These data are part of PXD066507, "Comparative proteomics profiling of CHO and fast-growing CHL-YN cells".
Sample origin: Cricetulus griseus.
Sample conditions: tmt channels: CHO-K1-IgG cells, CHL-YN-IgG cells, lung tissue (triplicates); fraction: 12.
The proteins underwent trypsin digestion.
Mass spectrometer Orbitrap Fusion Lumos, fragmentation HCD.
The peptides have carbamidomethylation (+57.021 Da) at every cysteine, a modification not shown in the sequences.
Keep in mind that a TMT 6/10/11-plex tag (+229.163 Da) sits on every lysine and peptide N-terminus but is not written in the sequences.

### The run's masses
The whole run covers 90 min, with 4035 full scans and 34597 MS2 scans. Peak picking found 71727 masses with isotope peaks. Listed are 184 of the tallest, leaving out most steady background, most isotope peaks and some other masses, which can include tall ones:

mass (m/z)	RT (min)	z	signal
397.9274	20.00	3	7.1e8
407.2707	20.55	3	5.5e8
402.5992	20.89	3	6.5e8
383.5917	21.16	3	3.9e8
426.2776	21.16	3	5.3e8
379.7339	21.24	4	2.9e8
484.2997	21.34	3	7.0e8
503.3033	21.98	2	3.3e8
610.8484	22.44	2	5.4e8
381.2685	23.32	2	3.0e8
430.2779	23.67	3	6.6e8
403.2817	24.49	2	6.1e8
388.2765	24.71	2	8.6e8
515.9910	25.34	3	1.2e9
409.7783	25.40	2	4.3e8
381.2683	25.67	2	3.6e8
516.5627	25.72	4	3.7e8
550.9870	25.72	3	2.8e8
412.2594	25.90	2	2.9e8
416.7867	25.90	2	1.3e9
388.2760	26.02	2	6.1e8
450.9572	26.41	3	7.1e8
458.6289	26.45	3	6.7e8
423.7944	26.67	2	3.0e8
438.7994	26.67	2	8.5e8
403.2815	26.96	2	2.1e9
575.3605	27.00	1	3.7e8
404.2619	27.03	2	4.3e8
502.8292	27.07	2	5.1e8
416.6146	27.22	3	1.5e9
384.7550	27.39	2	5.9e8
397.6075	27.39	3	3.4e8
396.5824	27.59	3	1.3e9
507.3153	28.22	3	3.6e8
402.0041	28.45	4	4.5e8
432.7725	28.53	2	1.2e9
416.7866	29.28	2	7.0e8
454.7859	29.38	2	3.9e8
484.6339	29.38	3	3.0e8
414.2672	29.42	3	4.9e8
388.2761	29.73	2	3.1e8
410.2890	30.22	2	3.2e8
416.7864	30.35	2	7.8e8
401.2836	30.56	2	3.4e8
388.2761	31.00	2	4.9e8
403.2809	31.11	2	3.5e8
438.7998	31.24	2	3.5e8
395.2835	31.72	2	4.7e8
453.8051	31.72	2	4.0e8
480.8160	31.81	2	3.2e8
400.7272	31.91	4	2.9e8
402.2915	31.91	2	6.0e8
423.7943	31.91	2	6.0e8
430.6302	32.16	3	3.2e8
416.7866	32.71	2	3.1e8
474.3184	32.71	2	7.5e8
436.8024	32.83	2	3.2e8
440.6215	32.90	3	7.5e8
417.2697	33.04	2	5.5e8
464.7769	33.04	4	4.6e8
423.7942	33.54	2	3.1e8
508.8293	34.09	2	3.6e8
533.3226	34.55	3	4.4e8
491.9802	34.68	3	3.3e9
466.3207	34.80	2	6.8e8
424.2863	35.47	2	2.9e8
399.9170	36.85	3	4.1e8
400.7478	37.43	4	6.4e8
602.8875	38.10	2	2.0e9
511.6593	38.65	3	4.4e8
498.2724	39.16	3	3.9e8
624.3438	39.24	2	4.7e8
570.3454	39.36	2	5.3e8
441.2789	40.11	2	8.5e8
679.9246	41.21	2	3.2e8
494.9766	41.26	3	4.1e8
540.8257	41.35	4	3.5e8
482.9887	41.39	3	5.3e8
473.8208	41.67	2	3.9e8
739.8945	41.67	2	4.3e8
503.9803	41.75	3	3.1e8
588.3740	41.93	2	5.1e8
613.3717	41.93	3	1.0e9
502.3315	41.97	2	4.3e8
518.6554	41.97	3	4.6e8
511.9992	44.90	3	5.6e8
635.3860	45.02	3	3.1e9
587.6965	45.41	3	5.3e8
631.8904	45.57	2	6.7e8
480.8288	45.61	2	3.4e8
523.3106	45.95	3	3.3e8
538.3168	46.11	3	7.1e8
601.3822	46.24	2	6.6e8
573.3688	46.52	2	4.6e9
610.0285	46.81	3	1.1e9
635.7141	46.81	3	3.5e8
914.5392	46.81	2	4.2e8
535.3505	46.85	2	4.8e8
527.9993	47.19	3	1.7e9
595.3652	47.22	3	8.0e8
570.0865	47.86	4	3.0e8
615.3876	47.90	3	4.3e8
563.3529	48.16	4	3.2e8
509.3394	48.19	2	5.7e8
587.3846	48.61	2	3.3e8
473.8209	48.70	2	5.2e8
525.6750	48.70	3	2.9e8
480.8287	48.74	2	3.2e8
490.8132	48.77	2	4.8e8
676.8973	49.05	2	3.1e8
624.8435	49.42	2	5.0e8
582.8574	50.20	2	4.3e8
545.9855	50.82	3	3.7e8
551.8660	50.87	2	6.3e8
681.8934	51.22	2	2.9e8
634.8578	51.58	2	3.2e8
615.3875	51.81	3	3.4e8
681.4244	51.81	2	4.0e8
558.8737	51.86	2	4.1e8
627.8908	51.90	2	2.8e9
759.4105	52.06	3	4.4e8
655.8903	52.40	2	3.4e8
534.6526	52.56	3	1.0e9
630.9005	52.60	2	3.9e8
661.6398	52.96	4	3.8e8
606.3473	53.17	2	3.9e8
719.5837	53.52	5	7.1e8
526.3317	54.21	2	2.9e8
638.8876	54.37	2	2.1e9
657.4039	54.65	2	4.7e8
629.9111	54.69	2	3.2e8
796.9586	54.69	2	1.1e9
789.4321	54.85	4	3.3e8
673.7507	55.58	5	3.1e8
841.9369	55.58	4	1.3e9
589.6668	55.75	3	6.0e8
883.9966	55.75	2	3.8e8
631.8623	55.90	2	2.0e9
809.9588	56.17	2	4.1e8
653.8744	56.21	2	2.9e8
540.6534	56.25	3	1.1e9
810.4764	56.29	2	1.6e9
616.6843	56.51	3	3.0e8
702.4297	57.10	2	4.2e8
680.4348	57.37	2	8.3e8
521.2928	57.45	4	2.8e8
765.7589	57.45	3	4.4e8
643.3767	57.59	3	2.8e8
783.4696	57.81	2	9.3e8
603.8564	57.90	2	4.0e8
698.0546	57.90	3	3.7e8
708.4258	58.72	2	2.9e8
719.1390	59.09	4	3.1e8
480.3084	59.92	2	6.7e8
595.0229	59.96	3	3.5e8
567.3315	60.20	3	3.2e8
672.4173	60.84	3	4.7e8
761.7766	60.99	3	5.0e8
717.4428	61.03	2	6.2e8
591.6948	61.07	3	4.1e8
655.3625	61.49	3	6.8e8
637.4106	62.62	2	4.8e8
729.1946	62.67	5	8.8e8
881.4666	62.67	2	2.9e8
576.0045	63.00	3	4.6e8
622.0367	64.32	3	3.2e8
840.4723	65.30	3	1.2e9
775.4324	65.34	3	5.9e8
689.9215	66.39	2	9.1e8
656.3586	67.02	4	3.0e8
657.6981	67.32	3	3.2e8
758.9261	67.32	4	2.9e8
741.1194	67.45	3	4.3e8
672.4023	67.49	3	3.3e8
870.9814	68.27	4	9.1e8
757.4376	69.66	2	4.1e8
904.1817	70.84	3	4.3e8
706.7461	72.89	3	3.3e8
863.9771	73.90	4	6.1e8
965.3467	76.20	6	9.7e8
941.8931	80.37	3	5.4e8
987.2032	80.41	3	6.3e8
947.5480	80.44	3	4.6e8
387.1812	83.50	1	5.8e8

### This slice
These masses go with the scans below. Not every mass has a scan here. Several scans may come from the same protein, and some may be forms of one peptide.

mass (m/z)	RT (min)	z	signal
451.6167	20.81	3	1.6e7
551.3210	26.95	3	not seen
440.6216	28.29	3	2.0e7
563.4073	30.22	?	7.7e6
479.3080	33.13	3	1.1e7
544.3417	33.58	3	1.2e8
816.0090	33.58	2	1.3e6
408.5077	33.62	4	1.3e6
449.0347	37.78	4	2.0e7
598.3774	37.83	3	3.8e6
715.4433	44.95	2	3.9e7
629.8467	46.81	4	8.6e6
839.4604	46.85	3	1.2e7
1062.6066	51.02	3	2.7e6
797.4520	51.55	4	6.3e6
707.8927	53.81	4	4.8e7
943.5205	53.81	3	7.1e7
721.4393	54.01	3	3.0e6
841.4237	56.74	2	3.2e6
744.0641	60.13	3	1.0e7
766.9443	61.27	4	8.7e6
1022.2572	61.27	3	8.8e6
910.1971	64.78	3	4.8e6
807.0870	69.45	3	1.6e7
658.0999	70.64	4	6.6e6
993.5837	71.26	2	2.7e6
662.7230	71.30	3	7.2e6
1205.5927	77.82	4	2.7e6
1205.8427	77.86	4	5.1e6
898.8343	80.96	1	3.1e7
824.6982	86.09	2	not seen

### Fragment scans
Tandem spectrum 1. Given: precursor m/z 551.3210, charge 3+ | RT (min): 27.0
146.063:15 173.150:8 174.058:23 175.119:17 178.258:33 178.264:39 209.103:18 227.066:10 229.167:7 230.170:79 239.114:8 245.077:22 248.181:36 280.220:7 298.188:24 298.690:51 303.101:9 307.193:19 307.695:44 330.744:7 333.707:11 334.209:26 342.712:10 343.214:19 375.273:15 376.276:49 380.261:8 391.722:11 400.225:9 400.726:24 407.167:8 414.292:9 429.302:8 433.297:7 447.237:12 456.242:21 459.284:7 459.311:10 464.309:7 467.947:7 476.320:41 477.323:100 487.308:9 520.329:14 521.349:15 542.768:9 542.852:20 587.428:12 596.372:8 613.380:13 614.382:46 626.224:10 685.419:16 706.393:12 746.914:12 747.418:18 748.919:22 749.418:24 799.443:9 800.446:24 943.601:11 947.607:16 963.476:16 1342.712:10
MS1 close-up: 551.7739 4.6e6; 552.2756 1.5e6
Annotated peaks: no assignments
Best match: no confident match

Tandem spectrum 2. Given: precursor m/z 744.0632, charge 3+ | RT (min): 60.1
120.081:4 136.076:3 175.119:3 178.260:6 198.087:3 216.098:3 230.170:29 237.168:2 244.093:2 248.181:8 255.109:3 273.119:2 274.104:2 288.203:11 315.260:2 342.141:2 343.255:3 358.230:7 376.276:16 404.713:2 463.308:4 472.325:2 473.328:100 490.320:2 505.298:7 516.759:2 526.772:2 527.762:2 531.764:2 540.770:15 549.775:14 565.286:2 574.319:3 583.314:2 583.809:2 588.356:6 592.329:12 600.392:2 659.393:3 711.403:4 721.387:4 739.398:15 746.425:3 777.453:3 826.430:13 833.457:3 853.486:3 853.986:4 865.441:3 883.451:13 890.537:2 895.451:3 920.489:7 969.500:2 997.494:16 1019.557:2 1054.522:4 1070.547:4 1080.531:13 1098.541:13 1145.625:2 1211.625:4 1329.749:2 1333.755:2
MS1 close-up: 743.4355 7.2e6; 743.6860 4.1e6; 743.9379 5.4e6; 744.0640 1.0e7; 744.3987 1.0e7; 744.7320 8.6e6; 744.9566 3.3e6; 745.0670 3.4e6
Annotated peaks:
376.276 y1 +K
473.328 y2 +P
237.168 y2(2+)
588.356 y3 +D
659.393 y4 +A
746.425 y5 +S
833.457 y6 +S
920.489 y7 +S
1019.557 y8 +V
358.230 b1 +Q
505.298 b2 +F
592.329 b3 +S
739.398 b4 +F
826.430 b5 +S
883.451 b6 +G
997.494 b7 +N
1098.541 b8 +T
1211.625 b9 +L
574.319 b3-H2O
721.387 b4-H2O
865.441 b6-H2O
1080.531 b8-H2O
711.403 a4
969.500 a7
1070.547 a8
198.087 NT-H2O internal
216.098 NT internal
255.109 GNT-H2O internal
273.119 GNT internal
274.104 SAD internal
120.081 immonium F
230.170 tag ion
Best match: QFSFSGNTLVSSSADPK
Confidence: secure, 99%

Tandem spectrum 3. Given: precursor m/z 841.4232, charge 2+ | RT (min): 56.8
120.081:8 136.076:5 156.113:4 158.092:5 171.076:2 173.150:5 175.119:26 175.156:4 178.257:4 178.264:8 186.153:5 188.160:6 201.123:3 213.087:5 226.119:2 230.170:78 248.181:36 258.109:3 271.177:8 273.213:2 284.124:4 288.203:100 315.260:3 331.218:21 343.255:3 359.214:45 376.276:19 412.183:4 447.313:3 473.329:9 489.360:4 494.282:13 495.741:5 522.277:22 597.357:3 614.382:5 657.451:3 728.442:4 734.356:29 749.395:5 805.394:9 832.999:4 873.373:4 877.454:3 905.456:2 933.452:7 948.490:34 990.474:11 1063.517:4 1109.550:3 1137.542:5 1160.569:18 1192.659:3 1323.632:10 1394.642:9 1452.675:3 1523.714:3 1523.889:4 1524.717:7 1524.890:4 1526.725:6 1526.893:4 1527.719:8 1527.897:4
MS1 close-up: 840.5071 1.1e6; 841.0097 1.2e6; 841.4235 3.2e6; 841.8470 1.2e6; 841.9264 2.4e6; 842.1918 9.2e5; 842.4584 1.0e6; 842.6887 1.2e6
Annotated peaks:
175.119 y1 +R
288.203 y2 +I
749.395 y7
877.454 y8 +Q
948.490 y9 +A
1063.517 y10 +D
1160.569 y11 +P
1323.632 y12 +Y
359.214 b1 +E
522.277 b2 +Y
734.356 b4 +PD
805.394 b5 +A
933.452 b6 +Q
990.474 b7 +G
1137.542 b8 +F
1394.642 b11 +AAD
158.092 y1-NH3
271.177 y2-NH3
331.218 a1
494.282 a2
905.456 a6
1109.550 a8
213.087 PD internal
258.109 AAD internal
284.124 PDA internal
412.183 PDAQ internal
120.081 immonium F
136.076 immonium Y
230.170 tag ion
Best match: EYPDAQGFAADIR
Confidence: secure, 99%

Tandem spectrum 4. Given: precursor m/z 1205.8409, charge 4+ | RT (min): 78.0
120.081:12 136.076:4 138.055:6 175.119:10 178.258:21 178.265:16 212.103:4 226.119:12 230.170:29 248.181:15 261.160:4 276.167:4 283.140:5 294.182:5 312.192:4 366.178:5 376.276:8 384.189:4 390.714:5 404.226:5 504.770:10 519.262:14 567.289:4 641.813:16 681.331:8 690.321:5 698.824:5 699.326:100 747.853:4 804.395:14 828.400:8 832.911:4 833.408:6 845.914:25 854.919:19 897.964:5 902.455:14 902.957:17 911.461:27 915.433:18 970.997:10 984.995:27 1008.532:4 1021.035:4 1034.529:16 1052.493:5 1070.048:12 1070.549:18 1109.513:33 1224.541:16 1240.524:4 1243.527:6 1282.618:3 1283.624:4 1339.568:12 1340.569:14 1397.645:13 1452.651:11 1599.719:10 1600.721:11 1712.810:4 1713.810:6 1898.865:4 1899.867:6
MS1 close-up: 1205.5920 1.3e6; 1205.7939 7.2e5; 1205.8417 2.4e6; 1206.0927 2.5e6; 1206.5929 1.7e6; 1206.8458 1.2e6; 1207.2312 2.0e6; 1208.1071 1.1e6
Annotated peaks:
175.119 y1 +R
276.167 y2 +T
567.289 y4 +YQ
681.331 y5 +N
828.400 y6 +F
915.433 y7 +S
1052.493 y8 +H
1109.513 y9 +G
1224.541 y10 +D
1339.568 y11 +D
1452.651 y12 +L
1599.719 y13 +F
1712.810 y14 +L
1898.865 y16 +GE
519.262 b3 +SSD
1282.618 b7
641.813 b7(2+)
1397.645 b8 +D
699.326 b8(2+)
747.853 b9(2+) +P
804.395 b10(2+) +L
854.919 b11(2+) +T
911.461 b12(2+) +L
984.995 b13(2+) +F
1034.529 b14(2+) +V
1070.048 b15(2+) +A
690.321 b8-H2O(2+)
845.914 b11-H2O(2+)
902.455 b12-H2O(2+)
226.119 PQ internal
261.160 LF internal
283.140 PQG internal
294.182 PLT-H2O internal
312.192 PLT internal
384.189 PQGT internal
120.081 immonium F
136.076 immonium Y
230.170 tag ion
902.957 b12-H2O(2+) iso1
1070.549 b15(2+) iso1
1283.624 b7 iso1
1340.569 y11 iso1
1600.721 y13 iso1
1713.810 y14 iso1
1899.867 y16 iso1
Best match: SSDCMKDDPLTLFVALSPQGTAQGELFLDDGHSFNYQTR selected as M+1
Confidence: probable, 95%

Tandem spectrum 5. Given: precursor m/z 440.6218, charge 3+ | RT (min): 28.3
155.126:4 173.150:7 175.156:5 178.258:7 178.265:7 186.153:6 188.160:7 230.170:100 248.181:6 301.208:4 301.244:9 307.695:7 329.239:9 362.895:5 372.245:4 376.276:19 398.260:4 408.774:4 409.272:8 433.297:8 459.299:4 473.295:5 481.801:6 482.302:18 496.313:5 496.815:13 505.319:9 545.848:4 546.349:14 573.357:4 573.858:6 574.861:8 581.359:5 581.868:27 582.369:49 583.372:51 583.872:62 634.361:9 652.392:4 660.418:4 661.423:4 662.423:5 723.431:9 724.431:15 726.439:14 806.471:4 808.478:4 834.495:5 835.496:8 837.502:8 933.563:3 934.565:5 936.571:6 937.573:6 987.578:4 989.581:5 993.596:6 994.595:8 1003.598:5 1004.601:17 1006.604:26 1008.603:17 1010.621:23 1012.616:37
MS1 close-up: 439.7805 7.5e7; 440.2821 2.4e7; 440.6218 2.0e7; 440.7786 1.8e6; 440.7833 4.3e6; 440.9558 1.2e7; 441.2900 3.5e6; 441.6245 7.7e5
Annotated peaks: no assignments
Best match: no peptide assigned

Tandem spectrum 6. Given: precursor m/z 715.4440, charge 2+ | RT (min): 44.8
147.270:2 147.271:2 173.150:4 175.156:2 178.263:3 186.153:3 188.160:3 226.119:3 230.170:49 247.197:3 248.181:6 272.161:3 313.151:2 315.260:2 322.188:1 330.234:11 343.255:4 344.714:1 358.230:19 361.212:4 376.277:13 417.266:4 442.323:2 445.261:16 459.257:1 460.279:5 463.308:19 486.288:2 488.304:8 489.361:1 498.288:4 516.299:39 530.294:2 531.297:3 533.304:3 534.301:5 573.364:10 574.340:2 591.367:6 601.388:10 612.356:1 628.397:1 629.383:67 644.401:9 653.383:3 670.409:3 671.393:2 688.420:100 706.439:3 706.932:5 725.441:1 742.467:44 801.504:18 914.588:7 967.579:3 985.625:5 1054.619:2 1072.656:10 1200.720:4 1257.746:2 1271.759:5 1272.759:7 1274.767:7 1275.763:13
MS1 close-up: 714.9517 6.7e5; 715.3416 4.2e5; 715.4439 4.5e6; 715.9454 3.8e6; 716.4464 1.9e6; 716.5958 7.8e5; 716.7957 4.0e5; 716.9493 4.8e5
Annotated peaks:
376.277 y1 +K
463.308 y2 +S
591.367 y3 +Q
688.420 y4 +P
344.714 y4(2+)
801.504 y5 +L
914.588 y6 +L
985.625 y7 +A
1072.656 y8 +S
358.230 b1 +Q
445.261 b2 +S
516.299 b3 +A
629.383 b4 +L
742.467 b5 +L
967.579 b7 +PQ
1054.619 b8 +S
574.340 y3-NH3
670.409 y4-H2O
671.393 y4-NH3
498.288 b3-H2O
612.356 b4-NH3
725.441 b5-NH3
330.234 a1
417.266 a2
488.304 a3
601.388 a4
706.439 p-H2O(2+)
706.932 p-NH3(2+)
226.119 PQ internal
272.161 SAL internal
313.151 PQS internal
230.170 tag ion
Best match: QSALLPQSK
Confidence: secure, 99%

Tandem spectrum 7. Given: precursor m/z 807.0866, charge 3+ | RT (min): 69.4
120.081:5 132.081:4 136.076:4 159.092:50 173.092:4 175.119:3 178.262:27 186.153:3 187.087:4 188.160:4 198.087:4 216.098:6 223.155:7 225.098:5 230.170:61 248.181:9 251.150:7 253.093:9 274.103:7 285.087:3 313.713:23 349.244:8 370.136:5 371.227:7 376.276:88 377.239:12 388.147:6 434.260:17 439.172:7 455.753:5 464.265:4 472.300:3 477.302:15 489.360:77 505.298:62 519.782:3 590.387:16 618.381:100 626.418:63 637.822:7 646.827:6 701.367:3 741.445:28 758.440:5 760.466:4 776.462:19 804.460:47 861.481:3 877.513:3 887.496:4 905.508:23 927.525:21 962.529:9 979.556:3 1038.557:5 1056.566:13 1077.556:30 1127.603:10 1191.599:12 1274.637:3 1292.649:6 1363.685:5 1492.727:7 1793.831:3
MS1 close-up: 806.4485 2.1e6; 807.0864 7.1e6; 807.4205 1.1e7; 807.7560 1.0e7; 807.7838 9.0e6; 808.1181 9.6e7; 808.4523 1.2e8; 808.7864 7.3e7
Annotated peaks:
376.276 y1 +K
489.360 y2 +L
626.418 y3 +H
313.713 y3(2+)
741.445 y4 +D
371.227 y4(2+)
927.525 y5 +W
464.265 y5(2+)
1056.566 y6 +E
1127.603 y7 +A
377.239 b1 +F
434.260 b2 +G
505.298 b3 +A
618.381 b4 +L
804.460 b5 +W
905.508 b6 +T
962.529 b7 +G
1077.556 b8 +D
1191.599 b9 +N
1292.649 b10 +T
1363.685 b11 +A
1492.727 b12 +E
1793.831 b14 +WD
455.753 y5-NH3(2+)
1038.557 y6-H2O
519.782 y6-H2O(2+)
887.496 b6-H2O
1274.637 b10-H2O
349.244 a1
477.302 a3
590.387 a4
776.462 a5
877.513 a6
173.092 TA internal
198.087 NT-H2O internal
216.098 NT internal
223.155 HL-CO internal
225.098 DH-CO internal
251.150 HL internal
253.093 DH internal
274.103 TGD internal
388.147 TGDN internal
439.172 WDH internal
120.081 immonium F
159.092 immonium W
230.170 tag ion
Best match: FGALWTGDNTAEWDHLK
Confidence: secure, 99%

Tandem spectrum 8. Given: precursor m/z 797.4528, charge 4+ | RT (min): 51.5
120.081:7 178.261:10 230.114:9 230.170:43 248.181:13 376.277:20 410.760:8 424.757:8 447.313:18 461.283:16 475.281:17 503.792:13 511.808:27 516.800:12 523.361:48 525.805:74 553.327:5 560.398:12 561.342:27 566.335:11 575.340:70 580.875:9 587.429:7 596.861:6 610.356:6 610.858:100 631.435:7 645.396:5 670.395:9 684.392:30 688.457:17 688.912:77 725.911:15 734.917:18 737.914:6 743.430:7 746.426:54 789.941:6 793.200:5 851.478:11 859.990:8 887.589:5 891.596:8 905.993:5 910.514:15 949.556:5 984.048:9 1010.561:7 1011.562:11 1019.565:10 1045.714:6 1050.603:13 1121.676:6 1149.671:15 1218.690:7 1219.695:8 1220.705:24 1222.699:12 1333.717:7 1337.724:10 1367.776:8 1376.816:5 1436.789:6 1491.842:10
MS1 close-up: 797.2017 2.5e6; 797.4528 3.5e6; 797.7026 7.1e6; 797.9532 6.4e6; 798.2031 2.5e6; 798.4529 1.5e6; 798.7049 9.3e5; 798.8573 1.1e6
Annotated peaks:
376.277 y1 +K
447.313 y2 +A
560.398 y3 +L
631.435 y4 +A
688.457 y5 +G
1045.714 y6 +K
523.361 y6(2+)
580.875 y7(2+) +D
645.396 y8(2+) +E
1376.816 y9 +S
688.912 y9(2+)
1491.842 y10 +N(deam)
746.426 y10(2+)
859.990 y12(2+) +QV
910.514 y13(2+) +T
984.048 y14(2+) +F
1019.565 y15(2+) +A
587.429 b1 +K
424.757 b3(2+) +TC
949.556 b4 +T
475.281 b4(2+)
1050.603 b5 +T
525.805 b5(2+)
1149.671 b6 +V
575.340 b6(2+)
1220.705 b7 +A
610.858 b7(2+)
1367.776 b8 +F
684.392 b8(2+)
734.917 b9(2+) +T
905.993 b12(2+) +QVN(deam)
737.914 y10-NH3(2+)
851.478 y12-NH3(2+)
1010.561 y15-H2O(2+)
516.800 b5-H2O(2+)
566.335 b6-H2O(2+)
725.911 b9-H2O(2+)
789.941 b10-H2O(2+)
1121.676 a6
793.200 p-NH3(4+)
230.114 TQ internal
120.081 immonium F
230.170 tag ion
Best match: KTCTTVAFTQVN(deam)SEDKGALAK
Confidence: secure, 99%

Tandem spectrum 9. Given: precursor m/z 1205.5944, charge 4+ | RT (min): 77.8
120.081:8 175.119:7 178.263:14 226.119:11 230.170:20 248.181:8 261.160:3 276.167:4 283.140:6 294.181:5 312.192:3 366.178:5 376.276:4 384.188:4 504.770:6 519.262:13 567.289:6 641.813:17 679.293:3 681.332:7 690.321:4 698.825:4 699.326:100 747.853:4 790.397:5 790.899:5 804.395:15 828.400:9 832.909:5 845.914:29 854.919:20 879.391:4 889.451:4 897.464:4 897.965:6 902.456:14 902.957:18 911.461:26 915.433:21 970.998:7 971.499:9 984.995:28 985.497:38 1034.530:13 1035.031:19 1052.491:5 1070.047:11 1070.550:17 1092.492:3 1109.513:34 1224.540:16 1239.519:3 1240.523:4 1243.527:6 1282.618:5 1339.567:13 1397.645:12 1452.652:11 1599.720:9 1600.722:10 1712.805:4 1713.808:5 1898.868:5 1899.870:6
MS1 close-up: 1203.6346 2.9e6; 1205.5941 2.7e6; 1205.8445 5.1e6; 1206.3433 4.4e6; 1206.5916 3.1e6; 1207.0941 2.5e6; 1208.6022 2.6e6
Annotated peaks:
175.119 y1 +R
276.167 y2 +T
567.289 y4 +YQ
681.332 y5 +N
828.400 y6 +F
915.433 y7 +S
1052.491 y8 +H
1109.513 y9 +G
1224.540 y10 +D
1339.567 y11 +D
1452.652 y12 +L
1599.720 y13 +F
1712.805 y14 +L
1898.868 y16 +GE
519.262 b3 +SSD
679.293 b4 +C
1282.618 b7 +MKD
641.813 b7(2+)
1397.645 b8 +D
699.326 b8(2+)
747.853 b9(2+) +P
804.395 b10(2+) +L
854.919 b11(2+) +T
911.461 b12(2+) +L
984.995 b13(2+) +F
1034.530 b14(2+) +V
1070.047 b15(2+) +A
1092.492 y9-NH3
690.321 b8-H2O(2+)
845.914 b11-H2O(2+)
902.456 b12-H2O(2+)
226.119 PQ internal
261.160 LF internal
283.140 PQG internal
294.181 PLT-H2O internal
312.192 PLT internal
384.188 PQGT internal
120.081 immonium F
230.170 tag ion
902.957 b12-H2O(2+) iso1
985.497 b13(2+) iso1
1035.031 b14(2+) iso1
1070.550 b15(2+) iso1
1600.722 y13 iso1
1713.808 y14 iso1
1899.870 y16 iso1
Best match: SSDCMKDDPLTLFVALSPQGTAQGELFLDDGHSFNYQTR
Confidence: secure, 99%

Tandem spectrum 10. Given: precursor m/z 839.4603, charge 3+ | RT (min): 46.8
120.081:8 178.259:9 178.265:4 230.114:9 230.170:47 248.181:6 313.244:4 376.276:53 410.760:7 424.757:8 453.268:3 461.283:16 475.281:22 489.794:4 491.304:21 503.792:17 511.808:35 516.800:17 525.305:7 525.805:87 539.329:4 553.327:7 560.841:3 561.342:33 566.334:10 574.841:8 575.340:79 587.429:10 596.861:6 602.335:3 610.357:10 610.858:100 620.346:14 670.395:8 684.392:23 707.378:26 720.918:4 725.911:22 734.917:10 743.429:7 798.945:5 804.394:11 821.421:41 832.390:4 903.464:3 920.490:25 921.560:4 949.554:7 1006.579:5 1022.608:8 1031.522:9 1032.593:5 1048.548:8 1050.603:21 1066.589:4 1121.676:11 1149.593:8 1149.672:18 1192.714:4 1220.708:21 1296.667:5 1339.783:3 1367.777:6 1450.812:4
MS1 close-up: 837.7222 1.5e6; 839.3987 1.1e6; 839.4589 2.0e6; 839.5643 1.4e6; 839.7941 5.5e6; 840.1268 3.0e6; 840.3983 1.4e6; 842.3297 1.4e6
Compared with scan 8, the neutral mass is about 670.42 Da lighter. Recurring here: that scan's b6, b6(2+), b7, b7(2+), b8, b8(2+), b9(2+) and y1. Moved by the same mass: that scan's y10 to 821.421 (y5 here).
Annotated peaks:
376.276 y1 +K
491.304 y2 +D
620.346 y3 +E
707.378 y4 +S
821.421 y5 +N
920.490 y6 +V
1048.548 y7 +Q
1149.593 y8 +T
1296.667 y9 +F
587.429 b1 +K
424.757 b3(2+) +TC
949.554 b4 +T
475.281 b4(2+)
1050.603 b5 +T
525.805 b5(2+)
1149.672 b6 +V
575.340 b6(2+)
1220.708 b7 +A
610.858 b7(2+)
1367.777 b8 +F
684.392 b8(2+)
734.917 b9(2+) +T
798.945 b10(2+) +Q
602.335 y3-H2O
804.394 y5-NH3
903.464 y6-NH3
1031.522 y7-NH3
1032.593 b5-H2O
516.800 b5-H2O(2+)
566.334 b6-H2O(2+)
1450.812 b9-H2O
725.911 b9-H2O(2+)
921.560 a4
1022.608 a5
1121.676 a6
1192.714 a7
1339.783 a8
230.114 TQ internal
120.081 immonium F
230.170 tag ion
Best match: KTCTTVAFTQVNSEDK
Confidence: secure, 99%

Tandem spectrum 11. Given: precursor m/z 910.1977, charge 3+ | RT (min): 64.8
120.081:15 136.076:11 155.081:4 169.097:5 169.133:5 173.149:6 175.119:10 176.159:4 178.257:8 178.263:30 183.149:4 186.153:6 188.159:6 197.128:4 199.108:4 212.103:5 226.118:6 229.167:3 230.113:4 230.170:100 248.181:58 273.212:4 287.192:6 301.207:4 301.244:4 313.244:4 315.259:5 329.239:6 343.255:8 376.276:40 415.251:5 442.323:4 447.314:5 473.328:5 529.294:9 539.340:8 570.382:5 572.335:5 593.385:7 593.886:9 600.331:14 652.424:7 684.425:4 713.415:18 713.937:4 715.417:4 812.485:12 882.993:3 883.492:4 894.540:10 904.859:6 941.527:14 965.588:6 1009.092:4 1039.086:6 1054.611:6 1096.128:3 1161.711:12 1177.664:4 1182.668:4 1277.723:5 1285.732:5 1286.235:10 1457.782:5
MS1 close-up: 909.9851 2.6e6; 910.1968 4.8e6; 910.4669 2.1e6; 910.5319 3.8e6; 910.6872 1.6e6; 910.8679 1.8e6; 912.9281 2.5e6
Annotated peaks:
376.276 y1 +K
539.340 y2 +Y
652.424 y3 +L
965.588 y6 +ALE
1161.711 y8 +PV
287.192 b1 +G
415.251 b2 +Q
529.294 b3 +N
600.331 b4 +A
713.415 b5 +L
812.485 b6 +V
941.527 b7 +E
1054.611 b8 +L
1182.668 b9 +Q
1039.086 b17(2+)
572.335 a4
136.076 immonium Y
230.170 tag ion
Best match: GQNALVELQTQRPVALELYK
Confidence: secure, 99%

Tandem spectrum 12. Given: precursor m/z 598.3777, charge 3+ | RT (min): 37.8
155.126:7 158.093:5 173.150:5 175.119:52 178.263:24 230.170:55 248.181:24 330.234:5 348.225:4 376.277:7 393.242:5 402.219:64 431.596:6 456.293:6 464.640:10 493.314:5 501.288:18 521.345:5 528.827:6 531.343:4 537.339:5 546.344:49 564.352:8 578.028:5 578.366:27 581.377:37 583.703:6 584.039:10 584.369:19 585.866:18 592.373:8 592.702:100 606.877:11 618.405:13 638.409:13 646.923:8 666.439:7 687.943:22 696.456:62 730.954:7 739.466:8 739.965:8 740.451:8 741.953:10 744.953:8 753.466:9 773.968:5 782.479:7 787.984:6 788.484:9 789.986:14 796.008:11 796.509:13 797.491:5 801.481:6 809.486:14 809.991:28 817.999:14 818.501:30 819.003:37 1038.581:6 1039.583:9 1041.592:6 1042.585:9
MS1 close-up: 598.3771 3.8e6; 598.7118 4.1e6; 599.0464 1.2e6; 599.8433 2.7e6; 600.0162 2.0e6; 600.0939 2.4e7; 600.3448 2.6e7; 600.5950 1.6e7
Annotated peaks:
175.119 y1 +R
581.377 y5
646.923 y9(2+)
696.456 y10(2+) +V
464.640 y10(3+)
402.219 b2 +GD
501.288 b3 +V
528.827 b6(2+) +PTK
606.877 b7(2+) +R
753.466 b10(2+) +PPV
158.093 y1-NH3
564.352 y5-NH3
638.409 y9-NH3(2+)
687.943 y10-NH3(2+)
744.953 b10-NH3(2+)
592.373 p-H2O(3+)
592.702 p-NH3(3+)
230.170 tag ion
Best match: GDVPTKRPPVLR
Confidence: secure, 99%

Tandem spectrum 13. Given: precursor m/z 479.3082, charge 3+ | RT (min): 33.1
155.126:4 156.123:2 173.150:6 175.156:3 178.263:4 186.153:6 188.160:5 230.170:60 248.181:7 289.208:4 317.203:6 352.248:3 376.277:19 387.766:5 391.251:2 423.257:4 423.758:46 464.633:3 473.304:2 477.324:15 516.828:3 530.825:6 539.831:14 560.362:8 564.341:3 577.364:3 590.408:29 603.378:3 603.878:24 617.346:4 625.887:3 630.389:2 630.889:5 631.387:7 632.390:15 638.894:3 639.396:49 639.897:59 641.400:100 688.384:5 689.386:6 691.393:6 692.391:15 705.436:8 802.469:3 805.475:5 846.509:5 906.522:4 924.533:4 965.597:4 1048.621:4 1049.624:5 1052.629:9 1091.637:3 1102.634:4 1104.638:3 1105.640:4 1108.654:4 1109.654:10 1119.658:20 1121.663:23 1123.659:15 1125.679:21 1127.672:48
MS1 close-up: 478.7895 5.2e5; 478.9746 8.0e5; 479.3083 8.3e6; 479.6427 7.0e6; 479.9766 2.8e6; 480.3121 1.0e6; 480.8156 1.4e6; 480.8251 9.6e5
Annotated peaks:
376.277 y1 +K
477.324 y2 +T
590.408 y3 +L
705.436 y4 +D
560.362 y6(2+) +GK
317.203 b1 +S
846.509 b4 +GKD
423.758 b4(2+)
530.825 b6(2+) +LT
289.208 a1
473.304 p-H2O(3+)
230.170 tag ion
Best match: SGKDLTK
Confidence: secure, 99%

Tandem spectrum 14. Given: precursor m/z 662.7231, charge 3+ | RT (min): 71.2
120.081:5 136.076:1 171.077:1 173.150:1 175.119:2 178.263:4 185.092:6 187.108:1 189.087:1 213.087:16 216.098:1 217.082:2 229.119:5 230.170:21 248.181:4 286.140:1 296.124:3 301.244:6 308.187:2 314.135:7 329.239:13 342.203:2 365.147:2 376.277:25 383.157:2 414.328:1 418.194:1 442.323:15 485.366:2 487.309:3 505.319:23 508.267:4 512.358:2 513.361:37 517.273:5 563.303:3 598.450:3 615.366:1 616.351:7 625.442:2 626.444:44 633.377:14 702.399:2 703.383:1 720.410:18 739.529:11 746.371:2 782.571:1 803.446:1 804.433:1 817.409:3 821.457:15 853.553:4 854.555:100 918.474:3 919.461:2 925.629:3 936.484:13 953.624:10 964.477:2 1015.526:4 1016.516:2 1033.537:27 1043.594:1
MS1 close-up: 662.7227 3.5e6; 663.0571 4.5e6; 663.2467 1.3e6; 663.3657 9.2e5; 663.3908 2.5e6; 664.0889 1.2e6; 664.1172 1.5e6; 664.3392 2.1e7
Annotated peaks:
376.277 y1 +K
505.319 y2 +E
633.377 y3 +Q
720.410 y4 +S
821.457 y5 +T
936.484 y6 +D
1033.537 y7 +P
517.273 y7(2+)
329.239 b1 +V
442.323 b2 +L
513.361 b3 +A
626.444 b4 +L
739.529 b5 +L
854.555 b6 +D
953.624 b7 +V
487.309 y2-H2O
615.366 y3-H2O
616.351 y3-NH3
308.187 y3-H2O(2+)
702.399 y4-H2O
703.383 y4-NH3
803.446 y5-H2O
804.433 y5-NH3
918.474 y6-H2O
919.461 y6-NH3
1015.526 y7-H2O
1016.516 y7-NH3
508.267 y7-H2O(2+)
301.244 a1
414.328 a2
485.366 a3
598.450 a4
925.629 a7
171.077 TS-H2O internal
185.092 PD-CO internal
189.087 TS internal
213.087 PD internal
216.098 SQ internal
217.082 DT internal
229.119 LD internal
296.124 PDT-H2O internal
314.135 PDT internal
342.203 LLD internal
230.170 tag ion
Best match: VLALLDVPDTSQEK
Confidence: secure, 99%

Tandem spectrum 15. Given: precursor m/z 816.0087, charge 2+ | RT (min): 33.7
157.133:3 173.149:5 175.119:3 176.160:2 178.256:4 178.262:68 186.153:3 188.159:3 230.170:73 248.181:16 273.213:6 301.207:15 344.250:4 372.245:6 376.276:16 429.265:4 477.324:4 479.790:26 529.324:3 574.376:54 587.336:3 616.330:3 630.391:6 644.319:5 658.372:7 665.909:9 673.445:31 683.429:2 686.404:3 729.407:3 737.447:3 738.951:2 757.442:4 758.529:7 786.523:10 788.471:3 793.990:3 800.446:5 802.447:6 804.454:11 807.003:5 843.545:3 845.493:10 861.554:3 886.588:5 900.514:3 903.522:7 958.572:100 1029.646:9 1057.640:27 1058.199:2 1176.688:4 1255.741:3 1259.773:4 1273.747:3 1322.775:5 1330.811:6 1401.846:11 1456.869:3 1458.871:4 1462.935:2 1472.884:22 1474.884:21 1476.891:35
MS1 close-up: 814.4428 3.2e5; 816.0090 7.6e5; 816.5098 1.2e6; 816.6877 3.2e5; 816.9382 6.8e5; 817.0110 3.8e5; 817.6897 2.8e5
Annotated peaks:
376.276 y1 +K
477.324 y2 +T
574.376 y3 +P
673.445 y4 +V
788.471 y5 +D
845.493 y6 +G
1259.773 y8 +GK
630.391 y8(2+)
1330.811 y9 +A
665.909 y9(2+)
301.207 b1 +A
372.245 b2 +A
429.265 b3 +G
786.523 b4 +K
843.545 b5 +G
958.572 b6 +D
479.790 b6(2+)
1057.640 b7 +V
529.324 b7(2+)
1255.741 b9 +PT
273.213 a1
344.250 a2
758.529 a4
1029.646 a7
807.003 p-H2O(2+)
587.336 GKGD internal
230.170 tag ion
Best match: AAGKGDVPTK
Confidence: secure, 99%

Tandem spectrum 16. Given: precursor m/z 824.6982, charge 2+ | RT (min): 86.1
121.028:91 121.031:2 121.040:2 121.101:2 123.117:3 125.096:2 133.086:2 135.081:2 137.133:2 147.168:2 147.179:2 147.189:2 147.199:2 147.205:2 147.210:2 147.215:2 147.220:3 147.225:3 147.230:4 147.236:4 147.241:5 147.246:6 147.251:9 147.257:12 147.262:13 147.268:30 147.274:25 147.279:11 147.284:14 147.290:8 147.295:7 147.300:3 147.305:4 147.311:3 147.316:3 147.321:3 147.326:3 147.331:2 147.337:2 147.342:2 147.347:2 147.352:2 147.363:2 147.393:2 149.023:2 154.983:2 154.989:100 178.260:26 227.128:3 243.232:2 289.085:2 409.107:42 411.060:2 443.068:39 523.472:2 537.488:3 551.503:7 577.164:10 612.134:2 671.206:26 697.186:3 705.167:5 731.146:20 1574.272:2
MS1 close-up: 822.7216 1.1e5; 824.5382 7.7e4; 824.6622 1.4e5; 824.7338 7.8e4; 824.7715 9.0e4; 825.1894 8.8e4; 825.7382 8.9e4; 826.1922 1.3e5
Annotated peaks: no assignments
Best match: no peptide assigned

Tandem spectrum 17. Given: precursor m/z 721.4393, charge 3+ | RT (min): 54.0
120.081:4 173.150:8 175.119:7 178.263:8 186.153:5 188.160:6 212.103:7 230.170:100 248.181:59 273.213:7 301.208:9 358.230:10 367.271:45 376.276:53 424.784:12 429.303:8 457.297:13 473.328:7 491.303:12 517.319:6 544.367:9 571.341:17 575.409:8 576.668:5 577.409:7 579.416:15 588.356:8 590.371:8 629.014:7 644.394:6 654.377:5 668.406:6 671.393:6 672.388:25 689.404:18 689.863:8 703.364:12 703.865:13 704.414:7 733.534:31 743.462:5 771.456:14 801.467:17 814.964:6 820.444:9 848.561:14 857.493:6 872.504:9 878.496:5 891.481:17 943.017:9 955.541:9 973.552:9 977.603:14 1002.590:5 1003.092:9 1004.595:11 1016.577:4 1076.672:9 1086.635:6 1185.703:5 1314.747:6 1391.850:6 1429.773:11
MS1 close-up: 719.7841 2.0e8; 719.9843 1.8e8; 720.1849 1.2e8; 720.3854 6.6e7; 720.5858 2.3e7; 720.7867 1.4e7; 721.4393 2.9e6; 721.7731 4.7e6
Annotated peaks:
376.276 y1 +K
733.534 y2 +K
367.271 y2(2+)
848.561 y3 +N(deam)
424.784 y3(2+)
977.603 y4 +E
1076.672 y5 +V
1391.850 y8 +TTL
301.208 b1 +A
358.230 b2 +G
457.297 b3 +V
571.341 b4 +N
672.388 b5 +T
771.456 b6 +V
872.504 b7 +T
973.552 b8 +T
1086.635 b9 +L
1185.703 b10 +V
1314.747 b11 +E
1429.773 b12 +N(deam)
654.377 b5-H2O
955.541 b8-H2O
273.213 a1
429.303 a3
644.394 a5
743.462 a6
230.170 tag ion
Best match: AGVNTVTTLVEN(deam)KK
Confidence: secure, 99%

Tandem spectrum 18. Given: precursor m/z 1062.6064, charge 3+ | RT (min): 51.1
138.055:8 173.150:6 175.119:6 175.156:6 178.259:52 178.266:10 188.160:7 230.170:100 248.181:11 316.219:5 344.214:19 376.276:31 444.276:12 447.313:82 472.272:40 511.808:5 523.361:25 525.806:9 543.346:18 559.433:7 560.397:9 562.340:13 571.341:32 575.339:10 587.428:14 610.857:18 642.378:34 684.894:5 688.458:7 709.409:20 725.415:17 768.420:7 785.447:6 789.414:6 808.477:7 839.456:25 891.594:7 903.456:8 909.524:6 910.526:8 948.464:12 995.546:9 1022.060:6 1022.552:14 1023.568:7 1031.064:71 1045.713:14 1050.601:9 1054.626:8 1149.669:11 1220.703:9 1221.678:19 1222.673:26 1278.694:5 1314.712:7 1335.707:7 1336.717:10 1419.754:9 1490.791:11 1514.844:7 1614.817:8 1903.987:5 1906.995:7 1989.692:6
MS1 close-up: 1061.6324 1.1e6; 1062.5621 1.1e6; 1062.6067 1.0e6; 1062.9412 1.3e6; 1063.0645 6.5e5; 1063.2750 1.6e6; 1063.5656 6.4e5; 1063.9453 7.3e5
Relative to scan 8, the neutral mass is about 0.98 Da lighter. The peaks in common include scan 8's b7, b7(2+), y1, y2, y3, y5, y6 and y6(2+).
Annotated peaks:
376.276 y1 +K
447.313 y2 +A
560.397 y3 +L
316.219 y4(2+) +A
688.458 y5 +G
1045.713 y6 +K
523.361 y6(2+)
587.428 b1 +K
1050.601 b5
525.806 b5(2+)
1149.669 b6 +V
575.339 b6(2+)
1220.703 b7 +A
610.857 b7(2+)
559.433 a1
230.170 tag ion
Best match: KTCTTVAFTQVNSEDKGALAK
Confidence: secure, 99%

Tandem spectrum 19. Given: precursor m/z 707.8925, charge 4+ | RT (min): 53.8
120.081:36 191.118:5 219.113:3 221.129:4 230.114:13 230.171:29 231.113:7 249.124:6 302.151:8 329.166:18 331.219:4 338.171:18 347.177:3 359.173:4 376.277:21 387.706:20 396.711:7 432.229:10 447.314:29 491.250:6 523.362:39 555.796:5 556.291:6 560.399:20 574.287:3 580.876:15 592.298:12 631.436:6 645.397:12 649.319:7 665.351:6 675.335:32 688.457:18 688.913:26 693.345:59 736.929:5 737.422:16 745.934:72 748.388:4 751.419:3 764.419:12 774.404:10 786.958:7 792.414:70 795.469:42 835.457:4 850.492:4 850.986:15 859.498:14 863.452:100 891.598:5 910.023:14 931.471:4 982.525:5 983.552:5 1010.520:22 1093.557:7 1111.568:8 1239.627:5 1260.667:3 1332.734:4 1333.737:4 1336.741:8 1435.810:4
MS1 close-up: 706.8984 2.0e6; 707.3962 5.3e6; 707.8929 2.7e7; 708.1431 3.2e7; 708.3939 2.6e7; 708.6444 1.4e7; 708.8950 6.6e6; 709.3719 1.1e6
Compared with scan 18, this peptide measures about 357.26 Da lighter. The peaks in common include that scan's y1, y2, y3, y5 and y6(2+). Shifted by that mass: scan 18's b5 to 693.345 (b4 here), b6 to 792.414 (b5 here), b7 to 863.452 (b6 here).
Annotated peaks:
376.277 y1 +K
447.314 y2 +A
560.399 y3 +L
631.436 y4 +A
688.457 y5 +G
523.362 y6(2+) +K
580.876 y7(2+) +D
645.397 y8(2+) +E
688.913 y9(2+) +S
745.934 y10(2+) +N
795.469 y11(2+) +V
859.498 y12(2+) +Q
910.023 y13(2+) +T
983.552 y14(2+) +F
331.219 b1 +T
491.250 b2 +C
592.298 b3 +T
693.345 b4 +T
792.414 b5 +V
863.452 b6 +A
1010.520 b7 +F
1111.568 b8 +T
1239.627 b9 +Q
736.929 y10-H2O(2+)
737.422 y10-NH3(2+)
786.958 y11-NH3(2+)
850.492 y12-H2O(2+)
850.986 y12-NH3(2+)
574.287 b3-H2O
675.335 b4-H2O
774.404 b5-H2O
1093.557 b8-H2O
665.351 a4
764.419 a5
835.457 a6
982.525 a7
191.118 AF-CO internal
219.113 AF internal
221.129 FT-CO internal
230.114 TQ internal
231.113 FT-H2O internal
249.124 FT internal
120.081 immonium F
230.171 tag ion
Best match: TCTTVAFTQVNSEDKGALAK
Confidence: secure, 99%

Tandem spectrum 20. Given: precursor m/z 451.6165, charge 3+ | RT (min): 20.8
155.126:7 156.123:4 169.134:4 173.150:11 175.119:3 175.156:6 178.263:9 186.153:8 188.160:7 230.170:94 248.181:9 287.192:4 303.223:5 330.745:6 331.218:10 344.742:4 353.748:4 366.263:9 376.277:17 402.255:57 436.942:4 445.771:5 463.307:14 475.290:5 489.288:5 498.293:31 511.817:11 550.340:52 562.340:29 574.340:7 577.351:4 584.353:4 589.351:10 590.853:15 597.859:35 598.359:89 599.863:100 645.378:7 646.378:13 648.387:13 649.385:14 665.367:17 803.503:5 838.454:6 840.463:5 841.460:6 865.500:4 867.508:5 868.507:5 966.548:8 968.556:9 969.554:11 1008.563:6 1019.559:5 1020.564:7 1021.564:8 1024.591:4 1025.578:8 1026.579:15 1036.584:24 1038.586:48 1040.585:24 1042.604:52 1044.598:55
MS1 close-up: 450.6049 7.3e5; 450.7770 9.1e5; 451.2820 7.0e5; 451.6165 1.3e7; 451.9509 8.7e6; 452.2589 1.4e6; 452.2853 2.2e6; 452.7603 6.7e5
Annotated peaks: no assignments
Best match: unassigned

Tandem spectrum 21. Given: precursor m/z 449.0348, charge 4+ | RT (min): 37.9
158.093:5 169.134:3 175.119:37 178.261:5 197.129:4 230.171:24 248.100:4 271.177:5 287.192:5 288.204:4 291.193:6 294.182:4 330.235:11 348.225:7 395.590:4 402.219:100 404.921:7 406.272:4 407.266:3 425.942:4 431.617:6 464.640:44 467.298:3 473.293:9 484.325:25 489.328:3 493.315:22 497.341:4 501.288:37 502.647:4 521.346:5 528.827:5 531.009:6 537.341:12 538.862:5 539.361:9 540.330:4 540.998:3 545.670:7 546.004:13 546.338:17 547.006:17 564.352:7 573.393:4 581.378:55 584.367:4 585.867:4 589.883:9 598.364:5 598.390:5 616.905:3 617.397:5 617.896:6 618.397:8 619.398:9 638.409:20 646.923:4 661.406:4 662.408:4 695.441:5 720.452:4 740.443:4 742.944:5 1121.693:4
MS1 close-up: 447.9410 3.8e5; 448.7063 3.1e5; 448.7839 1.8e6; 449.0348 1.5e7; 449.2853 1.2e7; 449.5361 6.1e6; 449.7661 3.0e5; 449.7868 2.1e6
The same neutral mass as scan 12, in a different charge state and at about the same time. Shared peaks include that scan's b2, b3, b6(2+), y1, y5, y9(2+) and y10(3+).
Annotated peaks:
175.119 y1 +R
288.204 y2 +L
484.325 y4 +PV
581.378 y5 +P
291.193 y5(2+)
646.923 y9(2+)
431.617 y9(3+)
464.640 y10(3+) +V
287.192 b1 +G
402.219 b2 +D
501.288 b3 +V
528.827 b6(2+) +PTK
404.921 b7(3+) +R
502.647 b10(3+) +PPV
158.093 y1-NH3
271.177 y2-NH3
467.298 y4-NH3
564.352 y5-NH3
720.452 y6-NH3
539.361 y7-NH3(2+)
589.883 y8-NH3(2+)
638.409 y9-NH3(2+)
598.364 b7-NH3(2+)
473.293 a3
169.134 VP-CO internal
197.129 VP internal
294.182 PPV internal
407.266 PPVL internal
230.171 tag ion
Best match: GDVPTKRPPVLR
Confidence: secure, 99%

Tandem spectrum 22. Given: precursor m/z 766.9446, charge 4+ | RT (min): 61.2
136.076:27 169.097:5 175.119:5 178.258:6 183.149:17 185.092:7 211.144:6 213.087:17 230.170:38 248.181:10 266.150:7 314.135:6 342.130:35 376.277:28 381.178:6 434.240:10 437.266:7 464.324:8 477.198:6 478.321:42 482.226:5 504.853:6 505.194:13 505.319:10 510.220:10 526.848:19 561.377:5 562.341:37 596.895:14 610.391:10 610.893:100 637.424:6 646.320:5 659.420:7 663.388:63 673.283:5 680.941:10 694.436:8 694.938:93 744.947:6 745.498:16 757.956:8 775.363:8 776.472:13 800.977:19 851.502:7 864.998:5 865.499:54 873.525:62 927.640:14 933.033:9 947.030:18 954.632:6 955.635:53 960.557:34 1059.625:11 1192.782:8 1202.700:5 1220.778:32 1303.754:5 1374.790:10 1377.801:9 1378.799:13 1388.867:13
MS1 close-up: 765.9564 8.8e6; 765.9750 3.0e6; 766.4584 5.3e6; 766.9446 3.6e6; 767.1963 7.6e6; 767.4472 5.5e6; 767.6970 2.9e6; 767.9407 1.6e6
Annotated peaks:
376.277 y1 +K
505.319 y2 +E
562.341 y3 +G
663.388 y4 +T
776.472 y5 +I
873.525 y6 +P
437.266 y6(2+)
960.557 y7 +S
1059.625 y8 +V
745.498 b3 +ASK
955.635 b5 +PL
478.321 b5(2+)
526.848 b6(2+) +P
1220.778 b8 +PA
610.893 b8(2+)
659.420 b9(2+) +P
1388.867 b10 +A
694.938 b10(2+)
800.977 b12(2+) +PD
865.499 b13(2+) +E
947.030 b14(2+) +Y
927.640 a5
1192.782 a8
169.097 PA internal
183.149 PL-CO internal
185.092 SP internal
211.144 PL internal
213.087 PD internal
266.150 PPA internal
342.130 PDE internal
381.178 PAPD internal
434.240 PPAPA internal
505.194 PDEY internal
510.220 PAPDE internal
673.283 PAPDEY internal
136.076 immonium Y
230.170 tag ion
Best match: ASKPLPPAPAPDEYLVSPITGEK
Confidence: secure, 99%

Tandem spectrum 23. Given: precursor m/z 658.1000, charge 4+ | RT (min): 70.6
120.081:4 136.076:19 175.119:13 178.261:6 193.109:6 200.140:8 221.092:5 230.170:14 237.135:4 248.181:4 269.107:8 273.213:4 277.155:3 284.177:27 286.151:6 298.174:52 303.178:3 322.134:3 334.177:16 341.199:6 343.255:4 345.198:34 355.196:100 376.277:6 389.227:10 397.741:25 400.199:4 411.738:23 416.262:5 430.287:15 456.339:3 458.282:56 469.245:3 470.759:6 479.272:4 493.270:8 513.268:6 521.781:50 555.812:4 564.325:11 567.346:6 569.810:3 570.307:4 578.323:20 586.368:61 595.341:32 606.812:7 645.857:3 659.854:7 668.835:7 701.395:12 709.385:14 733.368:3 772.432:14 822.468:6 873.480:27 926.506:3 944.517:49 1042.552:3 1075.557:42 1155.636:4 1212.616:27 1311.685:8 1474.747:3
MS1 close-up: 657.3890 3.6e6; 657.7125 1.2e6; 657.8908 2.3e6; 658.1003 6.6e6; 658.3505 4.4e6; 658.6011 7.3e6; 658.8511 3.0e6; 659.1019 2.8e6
Annotated peaks:
175.119 y1 +R
303.178 y2 +Q
416.262 y3 +I
586.368 y5 +GL
701.395 y6 +D
772.432 y7 +A
873.480 y8 +T
944.517 y9 +A
1075.557 y10 +M
1212.616 y11 +H
606.812 y11(2+)
1311.685 y12 +V
1474.747 y13 +Y
345.198 b1 +D
458.282 b2 +I
595.341 b3 +H
298.174 b3(2+)
709.385 b4 +N
355.196 b4(2+)
822.468 b5 +I
411.738 b5(2+)
493.270 b6(2+) +Y
1042.552 b7 +G
521.781 b7(2+)
1155.636 b8 +L
578.323 b8(2+)
659.854 b9(2+) +Y
286.151 y2-NH3
926.506 y9-H2O
513.268 b7-NH3(2+)
569.810 b8-NH3(2+)
430.287 a2
567.346 a3
221.092 YG internal
237.135 VH internal
269.107 HM internal
277.155 IY internal
334.177 IYG internal
400.199 YVH internal
136.076 immonium Y
230.170 tag ion
Best match: DIHNIYGLYVHMATADGLIQR
Confidence: secure, 99%

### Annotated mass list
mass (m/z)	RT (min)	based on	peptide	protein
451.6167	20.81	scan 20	no label	-
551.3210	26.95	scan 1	no label	-
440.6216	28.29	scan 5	no label	-
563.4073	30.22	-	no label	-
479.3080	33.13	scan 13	SGKDLTK	Set
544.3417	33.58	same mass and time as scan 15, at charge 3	AAGKGDVPTK	60S ribosomal protein L7a (A0A8C2LK85)
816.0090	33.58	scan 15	AAGKGDVPTK	60S ribosomal protein L7a (A0A8C2LK85)
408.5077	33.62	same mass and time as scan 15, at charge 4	AAGKGDVPTK	60S ribosomal protein L7a (A0A8C2LK85)
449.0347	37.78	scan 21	GDVPTKRPPVLR	60S ribosomal protein L7a (A0A8C2LK85)
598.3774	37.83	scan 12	GDVPTKRPPVLR	60S ribosomal protein L7a (A0A8C2LK85)
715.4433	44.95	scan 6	QSALLPQSK	Set
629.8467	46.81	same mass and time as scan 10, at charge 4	KTCTTVAFTQVNSEDK	60S ribosomal protein L7a (A0A8C2LK85)
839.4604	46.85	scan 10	KTCTTVAFTQVNSEDK	60S ribosomal protein L7a (A0A8C2LK85)
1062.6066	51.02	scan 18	KTCTTVAFTQVNSEDKGALAK	60S ribosomal protein L7a (A0A8C2LK85)
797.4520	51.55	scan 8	KTCTTVAFTQVN(deam)SEDKGALAK	60S ribosomal protein L7a (A0A8C2LK85)
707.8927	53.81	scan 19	TCTTVAFTQVNSEDKGALAK	60S ribosomal protein L7a (A0A8C2LK85)
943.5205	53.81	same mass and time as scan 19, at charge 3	TCTTVAFTQVNSEDKGALAK	60S ribosomal protein L7a (A0A8C2LK85)
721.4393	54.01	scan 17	AGVNTVTTLVEN(deam)KK	60S ribosomal protein L7a (A0A8C2LK85)
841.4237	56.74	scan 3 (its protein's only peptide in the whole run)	EYPDAQGFAADIR	Brd3 (rests on one peptide)
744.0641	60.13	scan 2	QFSFSGNTLVSSSADPK	Ganab
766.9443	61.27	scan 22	ASKPLPPAPAPDEYLVSPITGEK	Sf3a1
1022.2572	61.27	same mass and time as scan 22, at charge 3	ASKPLPPAPAPDEYLVSPITGEK	Sf3a1
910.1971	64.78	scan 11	GQNALVELQTQRPVALELYK	Hbs1l
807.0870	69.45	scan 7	FGALWTGDNTAEWDHLK	Ganab
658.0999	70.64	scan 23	DIHNIYGLYVHMATADGLIQR	Ganab
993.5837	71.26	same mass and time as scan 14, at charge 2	VLALLDVPDTSQEK	Bpnt2
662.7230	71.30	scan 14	VLALLDVPDTSQEK	Bpnt2
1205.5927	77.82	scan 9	SSDCMKDDPLTLFVALSPQGTAQGELFLDDGHSFNYQTR	Ganab
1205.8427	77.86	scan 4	SSDCMKDDPLTLFVALSPQGTAQGELFLDDGHSFNYQTR selected as M+1	Ganab
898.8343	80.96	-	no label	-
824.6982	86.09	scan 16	no label	-

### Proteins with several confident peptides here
- Scans 2, 4, 7, 9 and 23: 4 peptides of Neutral alpha-glucosidase AB (Ganab, A0A8C2MU62). These scans cover residues 592-612, 633-649, 841-879 and 886-902 of its 966 residues.
- Scans 6 and 13: 2 peptides of Protein SET (Set, A0A3L7HDL6). These scans cover residues 6-14 and 174-180 of its 289 residues.
- Scans 8, 10, 12, 15, 17, 18, 19 and 21: 6 peptides of 60S ribosomal protein L7a (LOC100763972, A0A8C2LK85). These scans cover residues 126-155 and 201-221 of its 270 residues.